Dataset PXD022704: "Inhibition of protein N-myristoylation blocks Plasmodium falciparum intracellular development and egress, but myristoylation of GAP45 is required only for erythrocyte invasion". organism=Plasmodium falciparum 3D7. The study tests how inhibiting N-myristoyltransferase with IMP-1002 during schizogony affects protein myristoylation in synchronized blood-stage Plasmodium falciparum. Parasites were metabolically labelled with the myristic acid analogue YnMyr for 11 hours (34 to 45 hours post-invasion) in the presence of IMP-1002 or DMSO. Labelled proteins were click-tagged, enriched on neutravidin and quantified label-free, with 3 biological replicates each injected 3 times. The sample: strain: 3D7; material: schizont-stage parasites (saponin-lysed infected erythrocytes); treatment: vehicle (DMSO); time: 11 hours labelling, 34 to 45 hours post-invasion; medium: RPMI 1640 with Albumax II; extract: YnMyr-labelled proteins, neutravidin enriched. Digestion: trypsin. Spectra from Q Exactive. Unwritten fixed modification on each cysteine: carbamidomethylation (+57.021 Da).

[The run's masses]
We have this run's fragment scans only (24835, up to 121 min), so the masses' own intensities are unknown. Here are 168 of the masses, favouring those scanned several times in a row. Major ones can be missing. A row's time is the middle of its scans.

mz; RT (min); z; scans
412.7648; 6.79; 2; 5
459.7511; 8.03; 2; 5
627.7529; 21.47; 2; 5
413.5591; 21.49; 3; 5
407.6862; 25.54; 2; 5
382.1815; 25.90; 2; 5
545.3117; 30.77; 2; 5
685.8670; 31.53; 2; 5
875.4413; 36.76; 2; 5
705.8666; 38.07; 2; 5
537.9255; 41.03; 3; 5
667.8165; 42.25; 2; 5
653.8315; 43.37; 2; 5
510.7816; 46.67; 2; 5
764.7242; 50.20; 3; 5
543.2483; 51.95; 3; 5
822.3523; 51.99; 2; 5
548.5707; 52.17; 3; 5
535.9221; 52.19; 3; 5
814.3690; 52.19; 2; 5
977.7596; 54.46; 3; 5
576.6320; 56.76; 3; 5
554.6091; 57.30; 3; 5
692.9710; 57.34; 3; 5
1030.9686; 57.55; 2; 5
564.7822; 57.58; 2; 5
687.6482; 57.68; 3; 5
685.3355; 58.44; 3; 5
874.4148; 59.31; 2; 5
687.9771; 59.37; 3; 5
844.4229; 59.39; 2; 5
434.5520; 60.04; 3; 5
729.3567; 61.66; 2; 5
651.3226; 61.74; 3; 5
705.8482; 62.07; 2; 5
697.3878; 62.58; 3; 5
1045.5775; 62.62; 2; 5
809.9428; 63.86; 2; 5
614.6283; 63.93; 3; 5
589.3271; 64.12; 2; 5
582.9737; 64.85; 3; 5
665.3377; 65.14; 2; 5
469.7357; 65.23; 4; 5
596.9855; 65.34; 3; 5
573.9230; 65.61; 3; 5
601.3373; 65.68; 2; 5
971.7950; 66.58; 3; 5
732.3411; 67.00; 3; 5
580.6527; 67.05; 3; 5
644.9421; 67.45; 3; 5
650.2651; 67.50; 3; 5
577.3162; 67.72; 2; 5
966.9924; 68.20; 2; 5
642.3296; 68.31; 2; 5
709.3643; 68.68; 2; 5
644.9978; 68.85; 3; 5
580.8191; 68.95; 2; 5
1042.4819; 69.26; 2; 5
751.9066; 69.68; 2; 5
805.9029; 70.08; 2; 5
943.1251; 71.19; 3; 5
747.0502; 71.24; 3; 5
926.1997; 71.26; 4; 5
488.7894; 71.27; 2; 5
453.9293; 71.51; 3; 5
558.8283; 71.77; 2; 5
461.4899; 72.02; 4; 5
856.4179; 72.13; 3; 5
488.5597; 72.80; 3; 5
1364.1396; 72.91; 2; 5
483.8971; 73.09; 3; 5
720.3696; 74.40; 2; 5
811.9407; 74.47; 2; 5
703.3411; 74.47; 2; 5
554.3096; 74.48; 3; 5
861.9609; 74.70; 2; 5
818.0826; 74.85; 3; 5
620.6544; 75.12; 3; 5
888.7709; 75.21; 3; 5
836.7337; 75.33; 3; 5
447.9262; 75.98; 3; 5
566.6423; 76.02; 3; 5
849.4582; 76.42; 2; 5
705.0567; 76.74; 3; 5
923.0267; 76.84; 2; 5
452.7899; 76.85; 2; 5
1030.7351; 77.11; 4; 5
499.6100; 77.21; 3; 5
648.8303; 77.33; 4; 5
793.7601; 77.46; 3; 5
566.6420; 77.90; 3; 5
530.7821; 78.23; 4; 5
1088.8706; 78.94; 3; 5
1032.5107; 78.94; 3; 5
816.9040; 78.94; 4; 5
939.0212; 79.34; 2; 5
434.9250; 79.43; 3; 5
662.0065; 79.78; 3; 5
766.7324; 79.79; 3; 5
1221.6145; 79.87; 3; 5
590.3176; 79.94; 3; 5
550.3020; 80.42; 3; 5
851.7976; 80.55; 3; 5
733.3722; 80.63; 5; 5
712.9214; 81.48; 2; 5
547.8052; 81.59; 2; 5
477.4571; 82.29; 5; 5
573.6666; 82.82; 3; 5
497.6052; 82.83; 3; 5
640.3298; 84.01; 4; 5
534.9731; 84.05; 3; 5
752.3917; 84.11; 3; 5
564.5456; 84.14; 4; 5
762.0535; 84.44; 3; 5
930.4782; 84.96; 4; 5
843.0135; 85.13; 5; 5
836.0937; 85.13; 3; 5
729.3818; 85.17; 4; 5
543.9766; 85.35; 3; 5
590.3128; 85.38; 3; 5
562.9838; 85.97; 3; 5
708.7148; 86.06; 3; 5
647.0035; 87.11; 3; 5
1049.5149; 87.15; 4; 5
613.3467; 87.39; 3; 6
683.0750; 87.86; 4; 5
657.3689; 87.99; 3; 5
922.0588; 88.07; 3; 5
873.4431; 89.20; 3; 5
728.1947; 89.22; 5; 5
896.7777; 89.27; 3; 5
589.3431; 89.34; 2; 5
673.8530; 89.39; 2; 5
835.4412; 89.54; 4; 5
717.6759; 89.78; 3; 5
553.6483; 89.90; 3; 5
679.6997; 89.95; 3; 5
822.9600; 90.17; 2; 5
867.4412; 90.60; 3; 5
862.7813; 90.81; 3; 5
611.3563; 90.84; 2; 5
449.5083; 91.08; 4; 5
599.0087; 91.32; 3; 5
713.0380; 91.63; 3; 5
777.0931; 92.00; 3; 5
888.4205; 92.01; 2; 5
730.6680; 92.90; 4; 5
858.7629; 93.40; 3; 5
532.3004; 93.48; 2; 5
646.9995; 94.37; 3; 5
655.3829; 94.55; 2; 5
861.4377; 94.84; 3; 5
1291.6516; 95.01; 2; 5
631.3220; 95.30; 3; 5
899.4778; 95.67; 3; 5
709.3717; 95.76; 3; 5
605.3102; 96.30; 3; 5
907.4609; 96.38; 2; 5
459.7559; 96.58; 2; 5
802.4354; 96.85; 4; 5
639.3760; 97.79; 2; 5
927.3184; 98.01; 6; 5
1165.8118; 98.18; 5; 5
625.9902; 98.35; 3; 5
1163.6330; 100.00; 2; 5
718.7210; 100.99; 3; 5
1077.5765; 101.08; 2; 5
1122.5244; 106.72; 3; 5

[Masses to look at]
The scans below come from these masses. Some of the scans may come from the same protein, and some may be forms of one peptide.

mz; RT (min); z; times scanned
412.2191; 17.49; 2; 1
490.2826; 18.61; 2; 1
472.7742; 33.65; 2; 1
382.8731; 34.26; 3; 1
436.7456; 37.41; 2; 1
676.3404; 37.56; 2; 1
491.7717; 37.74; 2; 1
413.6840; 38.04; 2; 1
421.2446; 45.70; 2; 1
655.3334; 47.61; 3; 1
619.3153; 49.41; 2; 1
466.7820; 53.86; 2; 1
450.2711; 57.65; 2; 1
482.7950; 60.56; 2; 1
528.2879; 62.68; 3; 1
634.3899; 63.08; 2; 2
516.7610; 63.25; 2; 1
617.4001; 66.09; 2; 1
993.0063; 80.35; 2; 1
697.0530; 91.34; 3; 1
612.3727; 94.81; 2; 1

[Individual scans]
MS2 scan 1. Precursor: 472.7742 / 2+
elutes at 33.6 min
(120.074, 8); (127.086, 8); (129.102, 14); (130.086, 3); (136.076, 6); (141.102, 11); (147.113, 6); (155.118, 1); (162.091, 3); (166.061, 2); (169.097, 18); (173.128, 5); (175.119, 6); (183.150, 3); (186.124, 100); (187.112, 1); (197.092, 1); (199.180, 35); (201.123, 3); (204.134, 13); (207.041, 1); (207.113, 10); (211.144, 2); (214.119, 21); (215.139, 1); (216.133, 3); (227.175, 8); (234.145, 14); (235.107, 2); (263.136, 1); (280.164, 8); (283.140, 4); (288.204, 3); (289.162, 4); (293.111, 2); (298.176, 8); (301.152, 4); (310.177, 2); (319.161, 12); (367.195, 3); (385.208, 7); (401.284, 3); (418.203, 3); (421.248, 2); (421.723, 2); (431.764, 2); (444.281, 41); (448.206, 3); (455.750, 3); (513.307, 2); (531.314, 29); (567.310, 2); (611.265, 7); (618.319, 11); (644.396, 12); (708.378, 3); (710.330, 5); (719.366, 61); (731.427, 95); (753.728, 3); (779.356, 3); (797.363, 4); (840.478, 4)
Fragment assignments:
147.113: y1
234.145: y2
444.281: y4
531.314: y5
644.396: y6
731.427: y7
214.119: b2
301.152: b3
129.102: y1-H2O
130.086: y1-NH3
216.133: y2-H2O
513.307: y5-H2O
197.092: b2-NH3
283.140: b3-H2O
186.124: a2
173.128: int(SI-CO)
183.150: int(PI-CO)
201.123: int(SI)
211.144: int(PI)
280.164: int(ISP-H2O)
298.176: int(ISP)
385.208: int(SISP)
Interpretation: NVSISPISK, very high, 99%

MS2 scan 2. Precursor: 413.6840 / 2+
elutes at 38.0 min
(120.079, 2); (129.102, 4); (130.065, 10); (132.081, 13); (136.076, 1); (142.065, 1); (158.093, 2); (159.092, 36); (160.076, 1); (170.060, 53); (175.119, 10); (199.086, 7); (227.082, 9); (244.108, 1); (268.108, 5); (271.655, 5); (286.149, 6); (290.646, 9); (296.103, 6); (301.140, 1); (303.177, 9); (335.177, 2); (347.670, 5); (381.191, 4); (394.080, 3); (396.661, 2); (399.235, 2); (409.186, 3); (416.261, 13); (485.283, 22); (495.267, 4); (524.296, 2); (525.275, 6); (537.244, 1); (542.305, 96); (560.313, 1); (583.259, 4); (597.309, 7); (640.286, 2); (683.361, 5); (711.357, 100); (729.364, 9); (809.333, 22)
Fragment assignments: nothing assigned
Interpretation: not identified

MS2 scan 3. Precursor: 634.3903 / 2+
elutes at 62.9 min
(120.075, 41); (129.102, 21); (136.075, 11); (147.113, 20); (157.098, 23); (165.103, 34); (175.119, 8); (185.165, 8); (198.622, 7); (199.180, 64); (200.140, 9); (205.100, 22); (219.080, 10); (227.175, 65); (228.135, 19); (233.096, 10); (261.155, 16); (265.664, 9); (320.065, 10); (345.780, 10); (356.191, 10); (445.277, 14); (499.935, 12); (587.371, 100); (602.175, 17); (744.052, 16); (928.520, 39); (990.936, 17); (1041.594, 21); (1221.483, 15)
Fragment assignments:
147.113: y1
261.155: y2
445.277: y4
928.520: y8
227.175: b2
129.102: y1-H2O
199.180: a2
356.191: int(INQ)
Interpretation: LLINQIQALNK, high, 95%

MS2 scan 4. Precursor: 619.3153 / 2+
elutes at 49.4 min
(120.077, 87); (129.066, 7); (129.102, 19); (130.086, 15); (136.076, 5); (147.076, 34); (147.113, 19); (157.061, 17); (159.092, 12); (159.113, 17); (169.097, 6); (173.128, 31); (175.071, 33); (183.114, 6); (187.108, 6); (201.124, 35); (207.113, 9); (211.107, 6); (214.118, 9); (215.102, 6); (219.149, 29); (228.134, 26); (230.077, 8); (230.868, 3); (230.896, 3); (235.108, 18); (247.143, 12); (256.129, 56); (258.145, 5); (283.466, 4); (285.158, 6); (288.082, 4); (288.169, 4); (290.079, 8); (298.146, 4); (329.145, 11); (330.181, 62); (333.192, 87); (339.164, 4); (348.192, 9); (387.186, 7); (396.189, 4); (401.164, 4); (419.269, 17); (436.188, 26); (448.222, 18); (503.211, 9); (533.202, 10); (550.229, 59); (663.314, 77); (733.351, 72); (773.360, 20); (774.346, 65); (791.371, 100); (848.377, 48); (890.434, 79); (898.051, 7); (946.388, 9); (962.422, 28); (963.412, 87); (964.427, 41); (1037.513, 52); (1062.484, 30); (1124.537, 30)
Fragment assignments:
147.113: y1
436.188: y3
550.229: y4
663.314: y5
791.371: y6
396.189: y6++
890.434: y7
1037.513: y8
1124.537: y9
201.124: b2
348.192: b3
129.102: y1-H2O
130.086: y1-NH3
258.145: y2-H2O
533.202: y4-NH3
773.360: y6-H2O
774.346: y6-NH3
387.186: y6-H2O++
183.114: b2-H2O
330.181: b3-H2O
173.128: a2
207.113: int(SF-CO)
219.149: int(FV-CO)
228.134: int(VQ)
235.108: int(SF)
247.143: int(FV)
290.079: int(CE)
Interpretation: ISFVQLNCEK, very high, 99%
Probably mixed in: SSVNDIGDDWK (2+, m/z 618.28): b2 175.071, y2 333.192, y3 448.222, b5 503.211, y6 733.351, y7 848.377, y8 962.422

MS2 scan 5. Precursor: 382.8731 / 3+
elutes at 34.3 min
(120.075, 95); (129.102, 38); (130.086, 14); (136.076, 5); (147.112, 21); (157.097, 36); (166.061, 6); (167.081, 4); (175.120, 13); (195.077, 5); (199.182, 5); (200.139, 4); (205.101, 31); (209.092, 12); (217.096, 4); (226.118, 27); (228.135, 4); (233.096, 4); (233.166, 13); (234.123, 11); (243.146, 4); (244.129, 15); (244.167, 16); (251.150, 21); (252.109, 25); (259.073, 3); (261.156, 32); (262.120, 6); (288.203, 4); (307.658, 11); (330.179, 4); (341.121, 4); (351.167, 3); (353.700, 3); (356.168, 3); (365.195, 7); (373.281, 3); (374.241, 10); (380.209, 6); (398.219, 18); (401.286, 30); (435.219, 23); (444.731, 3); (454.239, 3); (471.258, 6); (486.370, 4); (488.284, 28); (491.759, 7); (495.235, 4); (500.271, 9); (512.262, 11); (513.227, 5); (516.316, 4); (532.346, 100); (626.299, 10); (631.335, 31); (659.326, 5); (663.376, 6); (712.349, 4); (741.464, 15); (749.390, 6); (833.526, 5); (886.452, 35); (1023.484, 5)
Fragment assignments:
147.112: y1
374.241: y3
488.284: y4
749.390: y6
500.271: y8++
261.156: b2
398.219: b3
512.262: b4
659.326: b5
886.452: b7
129.102: y1-H2O
130.086: y1-NH3
244.129: y2-NH3
471.258: y4-NH3
491.759: y8-NH3++
243.146: b2-H2O
380.209: b3-H2O
495.235: b4-NH3
435.219: b7-NH3++
233.166: a2
631.335: a5
365.195: int(IHN)
Interpretation: FIHNFNINK, very high, 99%

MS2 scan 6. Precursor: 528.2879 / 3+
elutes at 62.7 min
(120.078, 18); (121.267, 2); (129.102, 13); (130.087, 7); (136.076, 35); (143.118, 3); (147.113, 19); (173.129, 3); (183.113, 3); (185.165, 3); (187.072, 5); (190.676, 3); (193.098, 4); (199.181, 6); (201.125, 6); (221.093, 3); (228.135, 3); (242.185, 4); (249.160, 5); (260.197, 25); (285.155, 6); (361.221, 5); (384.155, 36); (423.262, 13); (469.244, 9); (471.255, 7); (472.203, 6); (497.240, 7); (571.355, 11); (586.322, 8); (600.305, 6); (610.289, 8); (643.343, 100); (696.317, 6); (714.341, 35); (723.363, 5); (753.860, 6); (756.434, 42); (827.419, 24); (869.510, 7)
Fragment assignments:
147.113: y1
260.197: y2
423.262: y3
586.322: y4
643.343: y5
756.434: y6
869.510: y7
471.255: b4
714.341: b7
827.419: b8
129.102: y1-H2O
130.087: y1-NH3
242.185: y2-H2O
285.155: y4-NH3++
187.072: int(GE)
193.098: int(GY-CO)
221.093: int(GY)
228.135: int(LGG)
384.155: int(GYY)
497.240: int(LGYY)
136.076: imm. Y
Interpretation: NKDLGGELLGYYIK, very high, 99%

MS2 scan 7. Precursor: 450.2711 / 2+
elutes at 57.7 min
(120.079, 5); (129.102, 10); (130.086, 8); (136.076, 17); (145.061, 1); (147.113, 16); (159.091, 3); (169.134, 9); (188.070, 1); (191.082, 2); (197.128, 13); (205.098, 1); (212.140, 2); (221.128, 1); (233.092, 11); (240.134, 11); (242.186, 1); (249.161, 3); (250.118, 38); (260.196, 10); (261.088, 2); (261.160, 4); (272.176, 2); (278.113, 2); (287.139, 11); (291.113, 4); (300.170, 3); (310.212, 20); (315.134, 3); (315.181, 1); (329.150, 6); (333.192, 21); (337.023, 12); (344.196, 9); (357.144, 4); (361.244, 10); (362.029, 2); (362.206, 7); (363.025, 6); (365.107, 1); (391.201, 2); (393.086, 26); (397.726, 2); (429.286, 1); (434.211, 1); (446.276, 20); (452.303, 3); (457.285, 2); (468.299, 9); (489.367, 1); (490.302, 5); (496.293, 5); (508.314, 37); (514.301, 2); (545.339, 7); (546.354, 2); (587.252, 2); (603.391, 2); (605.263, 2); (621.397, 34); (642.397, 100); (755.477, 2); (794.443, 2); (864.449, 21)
Fragment assignments:
147.113: y1
333.192: y2
446.276: y3
545.339: y4
642.397: y5
755.477: y6
145.061: b2
129.102: y1-H2O
130.086: y1-NH3
315.181: y2-H2O
240.134: b3-H2O
310.212: int(IPV)
496.293: int(PVLW)
159.091: imm. W
Interpretation: GSIPVLWK, very high, 99%

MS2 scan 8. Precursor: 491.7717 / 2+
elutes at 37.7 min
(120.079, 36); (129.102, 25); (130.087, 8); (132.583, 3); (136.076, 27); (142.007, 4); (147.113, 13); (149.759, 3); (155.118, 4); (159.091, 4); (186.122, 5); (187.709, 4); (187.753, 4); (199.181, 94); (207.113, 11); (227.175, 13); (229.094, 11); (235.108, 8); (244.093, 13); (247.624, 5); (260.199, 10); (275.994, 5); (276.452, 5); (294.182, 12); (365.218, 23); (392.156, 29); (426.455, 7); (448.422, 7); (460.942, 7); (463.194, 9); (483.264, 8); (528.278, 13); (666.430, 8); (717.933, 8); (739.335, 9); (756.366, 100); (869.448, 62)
Fragment assignments:
147.113: y1
294.182: y2
365.218: y3
528.278: y4
756.366: y6
869.448: y7
227.175: b2
129.102: y1-H2O
130.087: y1-NH3
739.335: y6-NH3
199.181: a2
483.264: p-NH3++
207.113: int(YA-CO)
229.094: int(NN)
235.108: int(YA)
392.156: int(NNY)
463.194: int(NNYA)
120.079: imm. F
136.076: imm. Y
Interpretation: IINNYAFK, very high, 99%

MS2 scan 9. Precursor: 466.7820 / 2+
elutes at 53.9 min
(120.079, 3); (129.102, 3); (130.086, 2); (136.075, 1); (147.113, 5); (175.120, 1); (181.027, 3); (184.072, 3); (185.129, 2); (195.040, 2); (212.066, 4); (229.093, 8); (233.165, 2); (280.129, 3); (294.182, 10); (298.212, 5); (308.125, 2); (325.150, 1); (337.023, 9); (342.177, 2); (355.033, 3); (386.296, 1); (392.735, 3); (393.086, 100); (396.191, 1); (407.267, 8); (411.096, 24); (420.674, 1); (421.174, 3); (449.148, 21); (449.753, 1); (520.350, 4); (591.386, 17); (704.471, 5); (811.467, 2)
Fragment assignments:
147.113: y1
294.182: y2
407.267: y3
520.350: y4
591.386: y5
704.471: y6
229.093: b2
342.177: b3
129.102: y1-H2O
130.086: y1-NH3
212.066: b2-NH3
325.150: b3-NH3
396.191: b4-NH3
298.212: int(IAI)
120.079: imm. F
Interpretation: NNIAIIFK, very high, 99%

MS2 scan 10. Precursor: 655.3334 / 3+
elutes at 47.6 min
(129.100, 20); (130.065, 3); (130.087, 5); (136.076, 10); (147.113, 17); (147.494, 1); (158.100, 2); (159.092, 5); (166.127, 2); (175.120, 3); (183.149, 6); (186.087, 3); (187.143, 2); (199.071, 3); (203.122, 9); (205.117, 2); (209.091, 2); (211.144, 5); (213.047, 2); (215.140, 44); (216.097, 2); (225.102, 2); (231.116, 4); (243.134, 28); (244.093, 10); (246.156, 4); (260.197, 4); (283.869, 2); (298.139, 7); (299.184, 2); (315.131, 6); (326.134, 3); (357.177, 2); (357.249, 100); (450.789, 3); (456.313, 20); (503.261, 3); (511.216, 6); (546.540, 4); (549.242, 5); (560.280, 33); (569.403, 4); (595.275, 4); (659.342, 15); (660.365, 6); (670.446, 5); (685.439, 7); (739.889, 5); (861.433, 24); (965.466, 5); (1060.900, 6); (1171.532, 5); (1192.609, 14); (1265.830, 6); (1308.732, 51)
Fragment assignments:
147.113: y1
260.197: y2
357.249: y3
456.313: y4
569.403: y5
670.446: y6
1192.609: y10
739.889: y13++
861.433: y15++
243.134: b2
357.177: b3
130.087: y1-NH3
215.140: a2
183.149: int(PL-CO)
211.144: int(PL)
216.097: int(EN-CO)
244.093: int(EN)
315.131: int(NEA)
136.076: imm. Y
Interpretation: IENEASKYDDETIVPLK, very high, 99%

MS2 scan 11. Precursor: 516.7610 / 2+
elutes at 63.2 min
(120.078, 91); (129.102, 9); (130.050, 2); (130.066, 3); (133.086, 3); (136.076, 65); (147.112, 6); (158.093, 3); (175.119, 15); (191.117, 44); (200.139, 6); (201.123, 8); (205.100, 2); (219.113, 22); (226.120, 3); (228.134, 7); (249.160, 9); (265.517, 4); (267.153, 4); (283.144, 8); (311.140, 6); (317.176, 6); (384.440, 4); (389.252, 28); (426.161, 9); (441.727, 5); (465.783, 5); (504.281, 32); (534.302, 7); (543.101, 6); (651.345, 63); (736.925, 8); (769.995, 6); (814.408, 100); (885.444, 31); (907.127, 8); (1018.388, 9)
Fragment assignments:
175.119: y1
389.252: y3
504.281: y4
651.345: y5
814.408: y6
885.444: y7
219.113: b2
158.093: y1-NH3
317.176: y5-H2O++
191.117: a2
283.144: int(YF-CO)
311.140: int(YF)
136.076: imm. Y
Interpretation: FAYFDLTR, very high, 99%

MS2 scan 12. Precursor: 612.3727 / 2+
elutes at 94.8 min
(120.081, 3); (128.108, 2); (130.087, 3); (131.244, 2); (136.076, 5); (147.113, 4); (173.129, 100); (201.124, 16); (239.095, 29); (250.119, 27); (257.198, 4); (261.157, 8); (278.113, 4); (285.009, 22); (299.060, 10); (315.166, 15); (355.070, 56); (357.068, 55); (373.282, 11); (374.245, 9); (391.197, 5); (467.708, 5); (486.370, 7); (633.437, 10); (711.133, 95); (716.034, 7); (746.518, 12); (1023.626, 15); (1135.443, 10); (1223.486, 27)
Fragment assignments:
147.113: y1
373.282: y3
486.370: y4
633.437: y5
746.518: y6
1023.626: y8
201.124: b2
315.166: b3
130.087: y1-NH3
173.129: a2
374.245: int(IFL)
391.197: int(INY)
120.081: imm. F
136.076: imm. Y
Interpretation: SINYIFLLLK, very high, 99%

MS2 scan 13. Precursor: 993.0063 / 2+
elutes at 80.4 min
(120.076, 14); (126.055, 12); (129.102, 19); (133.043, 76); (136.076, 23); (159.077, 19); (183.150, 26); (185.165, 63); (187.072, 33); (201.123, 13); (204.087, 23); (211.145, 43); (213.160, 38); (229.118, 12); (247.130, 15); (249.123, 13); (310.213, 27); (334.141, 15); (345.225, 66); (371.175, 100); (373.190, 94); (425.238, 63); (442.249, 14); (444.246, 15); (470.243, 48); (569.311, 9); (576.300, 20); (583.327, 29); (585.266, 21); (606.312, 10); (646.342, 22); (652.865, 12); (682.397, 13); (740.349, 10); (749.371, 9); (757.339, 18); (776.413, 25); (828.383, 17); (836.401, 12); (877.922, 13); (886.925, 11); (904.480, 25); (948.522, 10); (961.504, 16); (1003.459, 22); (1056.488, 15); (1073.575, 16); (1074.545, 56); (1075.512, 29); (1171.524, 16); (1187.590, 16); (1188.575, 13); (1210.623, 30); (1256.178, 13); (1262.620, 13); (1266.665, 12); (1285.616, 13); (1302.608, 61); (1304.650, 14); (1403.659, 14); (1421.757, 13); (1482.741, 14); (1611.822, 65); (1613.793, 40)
Fragment assignments: nothing assigned
Interpretation: unidentified
Some peaks fit a peptide that may have been co-isolated: VICPLVDLANNEKDGVDL (2+, m/z 992.50): b2 213.160, y2 247.130, b3 373.190, b4 470.243, b5 583.327, y6 646.342, b6 682.397, y11 1187.590, y15 1611.822

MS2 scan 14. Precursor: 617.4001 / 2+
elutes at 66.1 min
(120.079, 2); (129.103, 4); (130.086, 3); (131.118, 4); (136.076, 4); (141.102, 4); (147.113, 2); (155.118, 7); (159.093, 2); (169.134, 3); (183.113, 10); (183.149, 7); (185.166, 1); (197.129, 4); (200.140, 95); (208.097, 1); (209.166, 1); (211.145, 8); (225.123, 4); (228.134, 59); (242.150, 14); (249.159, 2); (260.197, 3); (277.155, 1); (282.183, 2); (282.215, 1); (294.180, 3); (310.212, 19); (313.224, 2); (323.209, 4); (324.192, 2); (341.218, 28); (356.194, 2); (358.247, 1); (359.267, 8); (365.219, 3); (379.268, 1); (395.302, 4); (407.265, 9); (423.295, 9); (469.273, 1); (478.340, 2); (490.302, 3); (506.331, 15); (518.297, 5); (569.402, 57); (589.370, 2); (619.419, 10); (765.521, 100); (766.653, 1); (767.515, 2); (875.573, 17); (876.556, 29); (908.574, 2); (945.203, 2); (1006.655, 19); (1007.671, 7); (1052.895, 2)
Fragment assignments:
147.113: y1
260.197: y2
359.267: y3
569.402: y5
765.521: y7
1006.655: y9
228.134: b2
341.218: b3
469.273: b4
129.103: y1-H2O
130.086: y1-NH3
876.556: y8-NH3
323.209: b3-H2O
324.192: b3-NH3
200.140: a2
313.224: a3
169.134: int(PV-CO)
183.149: int(PI-CO)
197.129: int(PV)
211.145: int(PI)
242.150: int(LQ)
294.180: int(PVP)
310.212: int(VPI)
407.265: int(PVPI)
423.295: int(PIVI)
506.331: int(PVPIV)
619.419: int(PVPIVI)
Interpretation: NILQPVPIVIK, very high, 99%

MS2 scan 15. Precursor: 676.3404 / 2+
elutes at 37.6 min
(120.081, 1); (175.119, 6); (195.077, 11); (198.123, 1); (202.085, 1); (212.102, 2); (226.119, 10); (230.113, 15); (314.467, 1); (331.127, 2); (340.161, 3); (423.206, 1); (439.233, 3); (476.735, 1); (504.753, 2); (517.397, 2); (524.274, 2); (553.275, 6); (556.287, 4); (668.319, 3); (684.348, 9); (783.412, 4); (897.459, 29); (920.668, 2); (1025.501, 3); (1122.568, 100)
Fragment assignments:
175.119: y1
556.287: y4
684.348: y5
783.412: y6
897.459: y7
1025.501: y8
1122.568: y9
230.113: b2
504.753: y8-NH3++
553.275: y9-NH3++
212.102: b2-H2O
198.123: int(QP-CO)
226.119: int(QP)
340.161: int(PQN)
120.081: imm. F
Interpretation: TQPQNVQAFYR, very high, 99%

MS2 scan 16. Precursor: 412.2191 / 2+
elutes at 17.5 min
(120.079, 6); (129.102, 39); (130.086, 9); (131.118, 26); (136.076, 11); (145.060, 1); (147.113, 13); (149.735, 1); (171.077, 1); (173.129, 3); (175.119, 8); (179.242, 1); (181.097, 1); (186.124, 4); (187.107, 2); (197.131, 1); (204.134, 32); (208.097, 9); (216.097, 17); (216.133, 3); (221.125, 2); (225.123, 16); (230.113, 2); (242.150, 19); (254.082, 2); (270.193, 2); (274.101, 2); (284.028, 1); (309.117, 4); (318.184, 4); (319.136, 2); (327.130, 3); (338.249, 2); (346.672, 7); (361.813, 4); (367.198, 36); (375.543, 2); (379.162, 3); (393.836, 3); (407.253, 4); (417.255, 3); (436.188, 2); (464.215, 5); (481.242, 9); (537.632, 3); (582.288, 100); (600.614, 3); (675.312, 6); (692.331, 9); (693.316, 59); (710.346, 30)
Fragment assignments:
147.113: y1
204.134: y2
367.198: y3
481.242: y4
582.288: y5
710.346: y6
242.150: b2
129.102: y1-H2O
130.086: y1-NH3
186.124: y2-H2O
187.107: y2-NH3
464.215: y4-NH3
692.331: y6-H2O
693.316: y6-NH3
346.672: y6-H2O++
225.123: b2-NH3
216.097: int(TN)
230.113: int(QT)
379.162: int(TNY)
136.076: imm. Y
Interpretation: LQTNYGK, very high, 99%

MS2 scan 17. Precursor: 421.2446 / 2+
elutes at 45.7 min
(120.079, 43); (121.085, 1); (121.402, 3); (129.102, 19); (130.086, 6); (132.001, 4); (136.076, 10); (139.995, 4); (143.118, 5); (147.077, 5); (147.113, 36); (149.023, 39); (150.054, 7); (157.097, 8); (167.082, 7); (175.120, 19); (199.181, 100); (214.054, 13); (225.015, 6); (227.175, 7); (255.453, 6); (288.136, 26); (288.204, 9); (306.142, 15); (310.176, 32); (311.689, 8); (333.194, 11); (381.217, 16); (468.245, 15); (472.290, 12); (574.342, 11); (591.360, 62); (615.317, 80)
Fragment assignments:
147.113: y1
310.176: y2
381.217: y3
468.245: y4
615.317: y5
227.175: b2
129.102: y1-H2O
130.086: y1-NH3
199.181: a2
120.079: imm. F
136.076: imm. Y
Interpretation: LIFSAYK, high, 95%

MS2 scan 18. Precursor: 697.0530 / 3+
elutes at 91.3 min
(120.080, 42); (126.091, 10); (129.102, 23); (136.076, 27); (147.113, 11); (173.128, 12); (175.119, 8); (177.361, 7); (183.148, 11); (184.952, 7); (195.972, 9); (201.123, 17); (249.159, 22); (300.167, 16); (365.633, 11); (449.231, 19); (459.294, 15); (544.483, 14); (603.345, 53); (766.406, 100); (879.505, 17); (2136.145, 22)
Fragment assignments:
147.113: y1
459.294: y5
603.345: y7
766.406: y8
879.505: y9
300.167: b2
129.102: y1-H2O
173.128: int(IS-CO)
201.123: int(IS)
136.076: imm. Y
Interpretation: IWINNANAISLIYSGAGALK, high, 90%

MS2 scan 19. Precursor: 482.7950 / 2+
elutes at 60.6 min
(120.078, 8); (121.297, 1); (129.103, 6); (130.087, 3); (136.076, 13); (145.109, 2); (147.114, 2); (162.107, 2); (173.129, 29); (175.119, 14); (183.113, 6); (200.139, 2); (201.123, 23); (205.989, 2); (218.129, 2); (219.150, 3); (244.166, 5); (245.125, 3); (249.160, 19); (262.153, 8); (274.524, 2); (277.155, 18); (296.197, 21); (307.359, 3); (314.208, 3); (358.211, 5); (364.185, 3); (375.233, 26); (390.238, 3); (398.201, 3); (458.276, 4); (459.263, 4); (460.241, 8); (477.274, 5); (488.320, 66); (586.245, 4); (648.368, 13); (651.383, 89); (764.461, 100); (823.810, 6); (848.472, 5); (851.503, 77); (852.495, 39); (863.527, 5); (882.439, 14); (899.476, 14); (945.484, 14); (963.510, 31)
Fragment assignments:
175.119: y1
262.153: y2
375.233: y3
488.320: y4
651.383: y5
764.461: y6
851.503: y7
201.123: b2
314.208: b3
477.274: b4
245.125: y2-NH3
358.211: y3-NH3
183.113: b2-H2O
296.197: b3-H2O
459.263: b4-H2O
173.129: a2
249.160: int(LY-CO)
277.155: int(LY)
364.185: int(SLY)
390.238: int(LYL)
136.076: imm. Y
Interpretation: ISLYLISR, very high, 99%

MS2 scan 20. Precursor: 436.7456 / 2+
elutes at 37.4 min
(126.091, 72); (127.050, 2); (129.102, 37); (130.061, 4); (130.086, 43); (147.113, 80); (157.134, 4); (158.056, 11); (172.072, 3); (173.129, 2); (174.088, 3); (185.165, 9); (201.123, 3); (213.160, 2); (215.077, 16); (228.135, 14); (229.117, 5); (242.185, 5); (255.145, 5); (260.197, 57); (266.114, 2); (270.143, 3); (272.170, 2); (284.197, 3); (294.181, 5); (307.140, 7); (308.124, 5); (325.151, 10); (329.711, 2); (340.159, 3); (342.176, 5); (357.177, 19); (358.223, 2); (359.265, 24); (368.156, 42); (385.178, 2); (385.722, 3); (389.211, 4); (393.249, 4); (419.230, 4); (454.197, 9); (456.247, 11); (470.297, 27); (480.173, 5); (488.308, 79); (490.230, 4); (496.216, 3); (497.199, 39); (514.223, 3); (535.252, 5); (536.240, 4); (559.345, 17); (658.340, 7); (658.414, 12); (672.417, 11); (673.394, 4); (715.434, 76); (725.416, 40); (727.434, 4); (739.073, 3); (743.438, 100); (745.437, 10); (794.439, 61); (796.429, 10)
Fragment assignments: nothing assigned
Interpretation: no confident match

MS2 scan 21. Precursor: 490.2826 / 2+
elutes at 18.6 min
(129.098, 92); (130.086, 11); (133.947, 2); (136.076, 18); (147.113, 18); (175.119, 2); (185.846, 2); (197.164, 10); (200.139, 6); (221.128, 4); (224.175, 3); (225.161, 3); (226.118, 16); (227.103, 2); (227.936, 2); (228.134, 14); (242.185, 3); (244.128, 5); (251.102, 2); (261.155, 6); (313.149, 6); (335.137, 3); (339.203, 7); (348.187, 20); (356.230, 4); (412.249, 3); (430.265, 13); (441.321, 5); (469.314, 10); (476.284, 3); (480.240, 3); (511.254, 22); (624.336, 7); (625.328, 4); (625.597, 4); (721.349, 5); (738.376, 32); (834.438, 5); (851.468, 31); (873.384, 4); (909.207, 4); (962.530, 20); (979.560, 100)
Fragment assignments:
147.113: y1
261.155: y2
348.187: y3
511.254: y4
624.336: y5
738.376: y6
851.468: y7
242.185: b2
356.230: b3
469.314: b4
130.086: y1-NH3
244.128: y2-NH3
721.349: y6-NH3
834.438: y7-NH3
224.175: b2-H2O
225.161: b2-NH3
339.203: b3-NH3
441.321: a4
979.560: p
136.076: imm. Y
Interpretation: KLNIYSNK, very high, 99%

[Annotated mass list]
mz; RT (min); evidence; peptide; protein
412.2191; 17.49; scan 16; LQTNYGK; Phosphoinositide phosphatase SAC1 (Q8IDF9)
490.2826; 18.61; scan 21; KLNIYSNK; Phosphoinositide phosphatase SAC1 (Q8IDF9)
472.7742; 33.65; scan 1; NVSISPISK; Uncharacterized protein (Q8IJR2)
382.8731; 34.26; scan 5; FIHNFNINK; Phosphoinositide phosphatase SAC1 (Q8IDF9)
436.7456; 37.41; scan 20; unassigned; -
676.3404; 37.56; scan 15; TQPQNVQAFYR; Uncharacterized protein (Q8IJR2)
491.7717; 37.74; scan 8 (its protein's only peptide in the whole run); IINNYAFK; Uncharacterized protein (Q8I414) (rests on one peptide)
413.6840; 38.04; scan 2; unassigned; -
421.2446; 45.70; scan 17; LIFSAYK; eIF3h C-terminal domain-containing protein (Q8ILQ3)
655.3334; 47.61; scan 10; IENEASKYDDETIVPLK; Nuclear segregation protein (C6KT13)
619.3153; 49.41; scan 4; ISFVQLNCEK; Phosphoinositide phosphatase SAC1 (Q8IDF9)
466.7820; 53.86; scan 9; NNIAIIFK; Uncharacterized protein (Q8IJR2)
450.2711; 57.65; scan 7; GSIPVLWK; Phosphoinositide phosphatase SAC1 (Q8IDF9)
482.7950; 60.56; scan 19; ISLYLISR; Phosphoinositide phosphatase SAC1 (Q8IDF9)
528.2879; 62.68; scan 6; NKDLGGELLGYYIK; eIF3h C-terminal domain-containing protein (Q8ILQ3)
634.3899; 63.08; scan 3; LLINQIQALNK; Nuclear segregation protein (C6KT13)
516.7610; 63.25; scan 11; FAYFDLTR; Uncharacterized protein (Q8IJR2)
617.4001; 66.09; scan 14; NILQPVPIVIK; eIF3h C-terminal domain-containing protein (Q8ILQ3)
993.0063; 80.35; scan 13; unassigned; -
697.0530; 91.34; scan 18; IWINNANAISLIYSGAGALK; Phosphoinositide phosphatase SAC1 (Q8IDF9)
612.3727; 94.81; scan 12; SINYIFLLLK; Phosphoinositide phosphatase SAC1 (Q8IDF9)

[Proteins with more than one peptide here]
- Scans 1, 9, 11 and 15: 4 peptides of Uncharacterized protein (PF3D7_1013300, Q8IJR2). These scans cover residues 225-241, 383-393 and 467-474 of its 628 residues.
- Scans 3 and 10: 2 peptides of Nuclear segregation protein (PF3D7_0617200, C6KT13). These scans cover residues 136-146 and 157-173 of its 446 residues.
- Scans 4, 5, 7, 12, 16, 18, 19 and 21: 8 peptides of Phosphoinositide phosphatase SAC1 (PF3D7_1354200, Q8IDF9). These scans cover residues 106-115, 263-270, 344-351, 400-407, 438-444, 610-629, 678-686 and 734-743 of its 803 residues.
- Scans 6, 14 and 17: 3 peptides of eIF3h C-terminal domain-containing protein (PF3D7_1419700, Q8ILQ3). These scans cover residues 67-80, 307-313 and 351-361 of its 509 residues.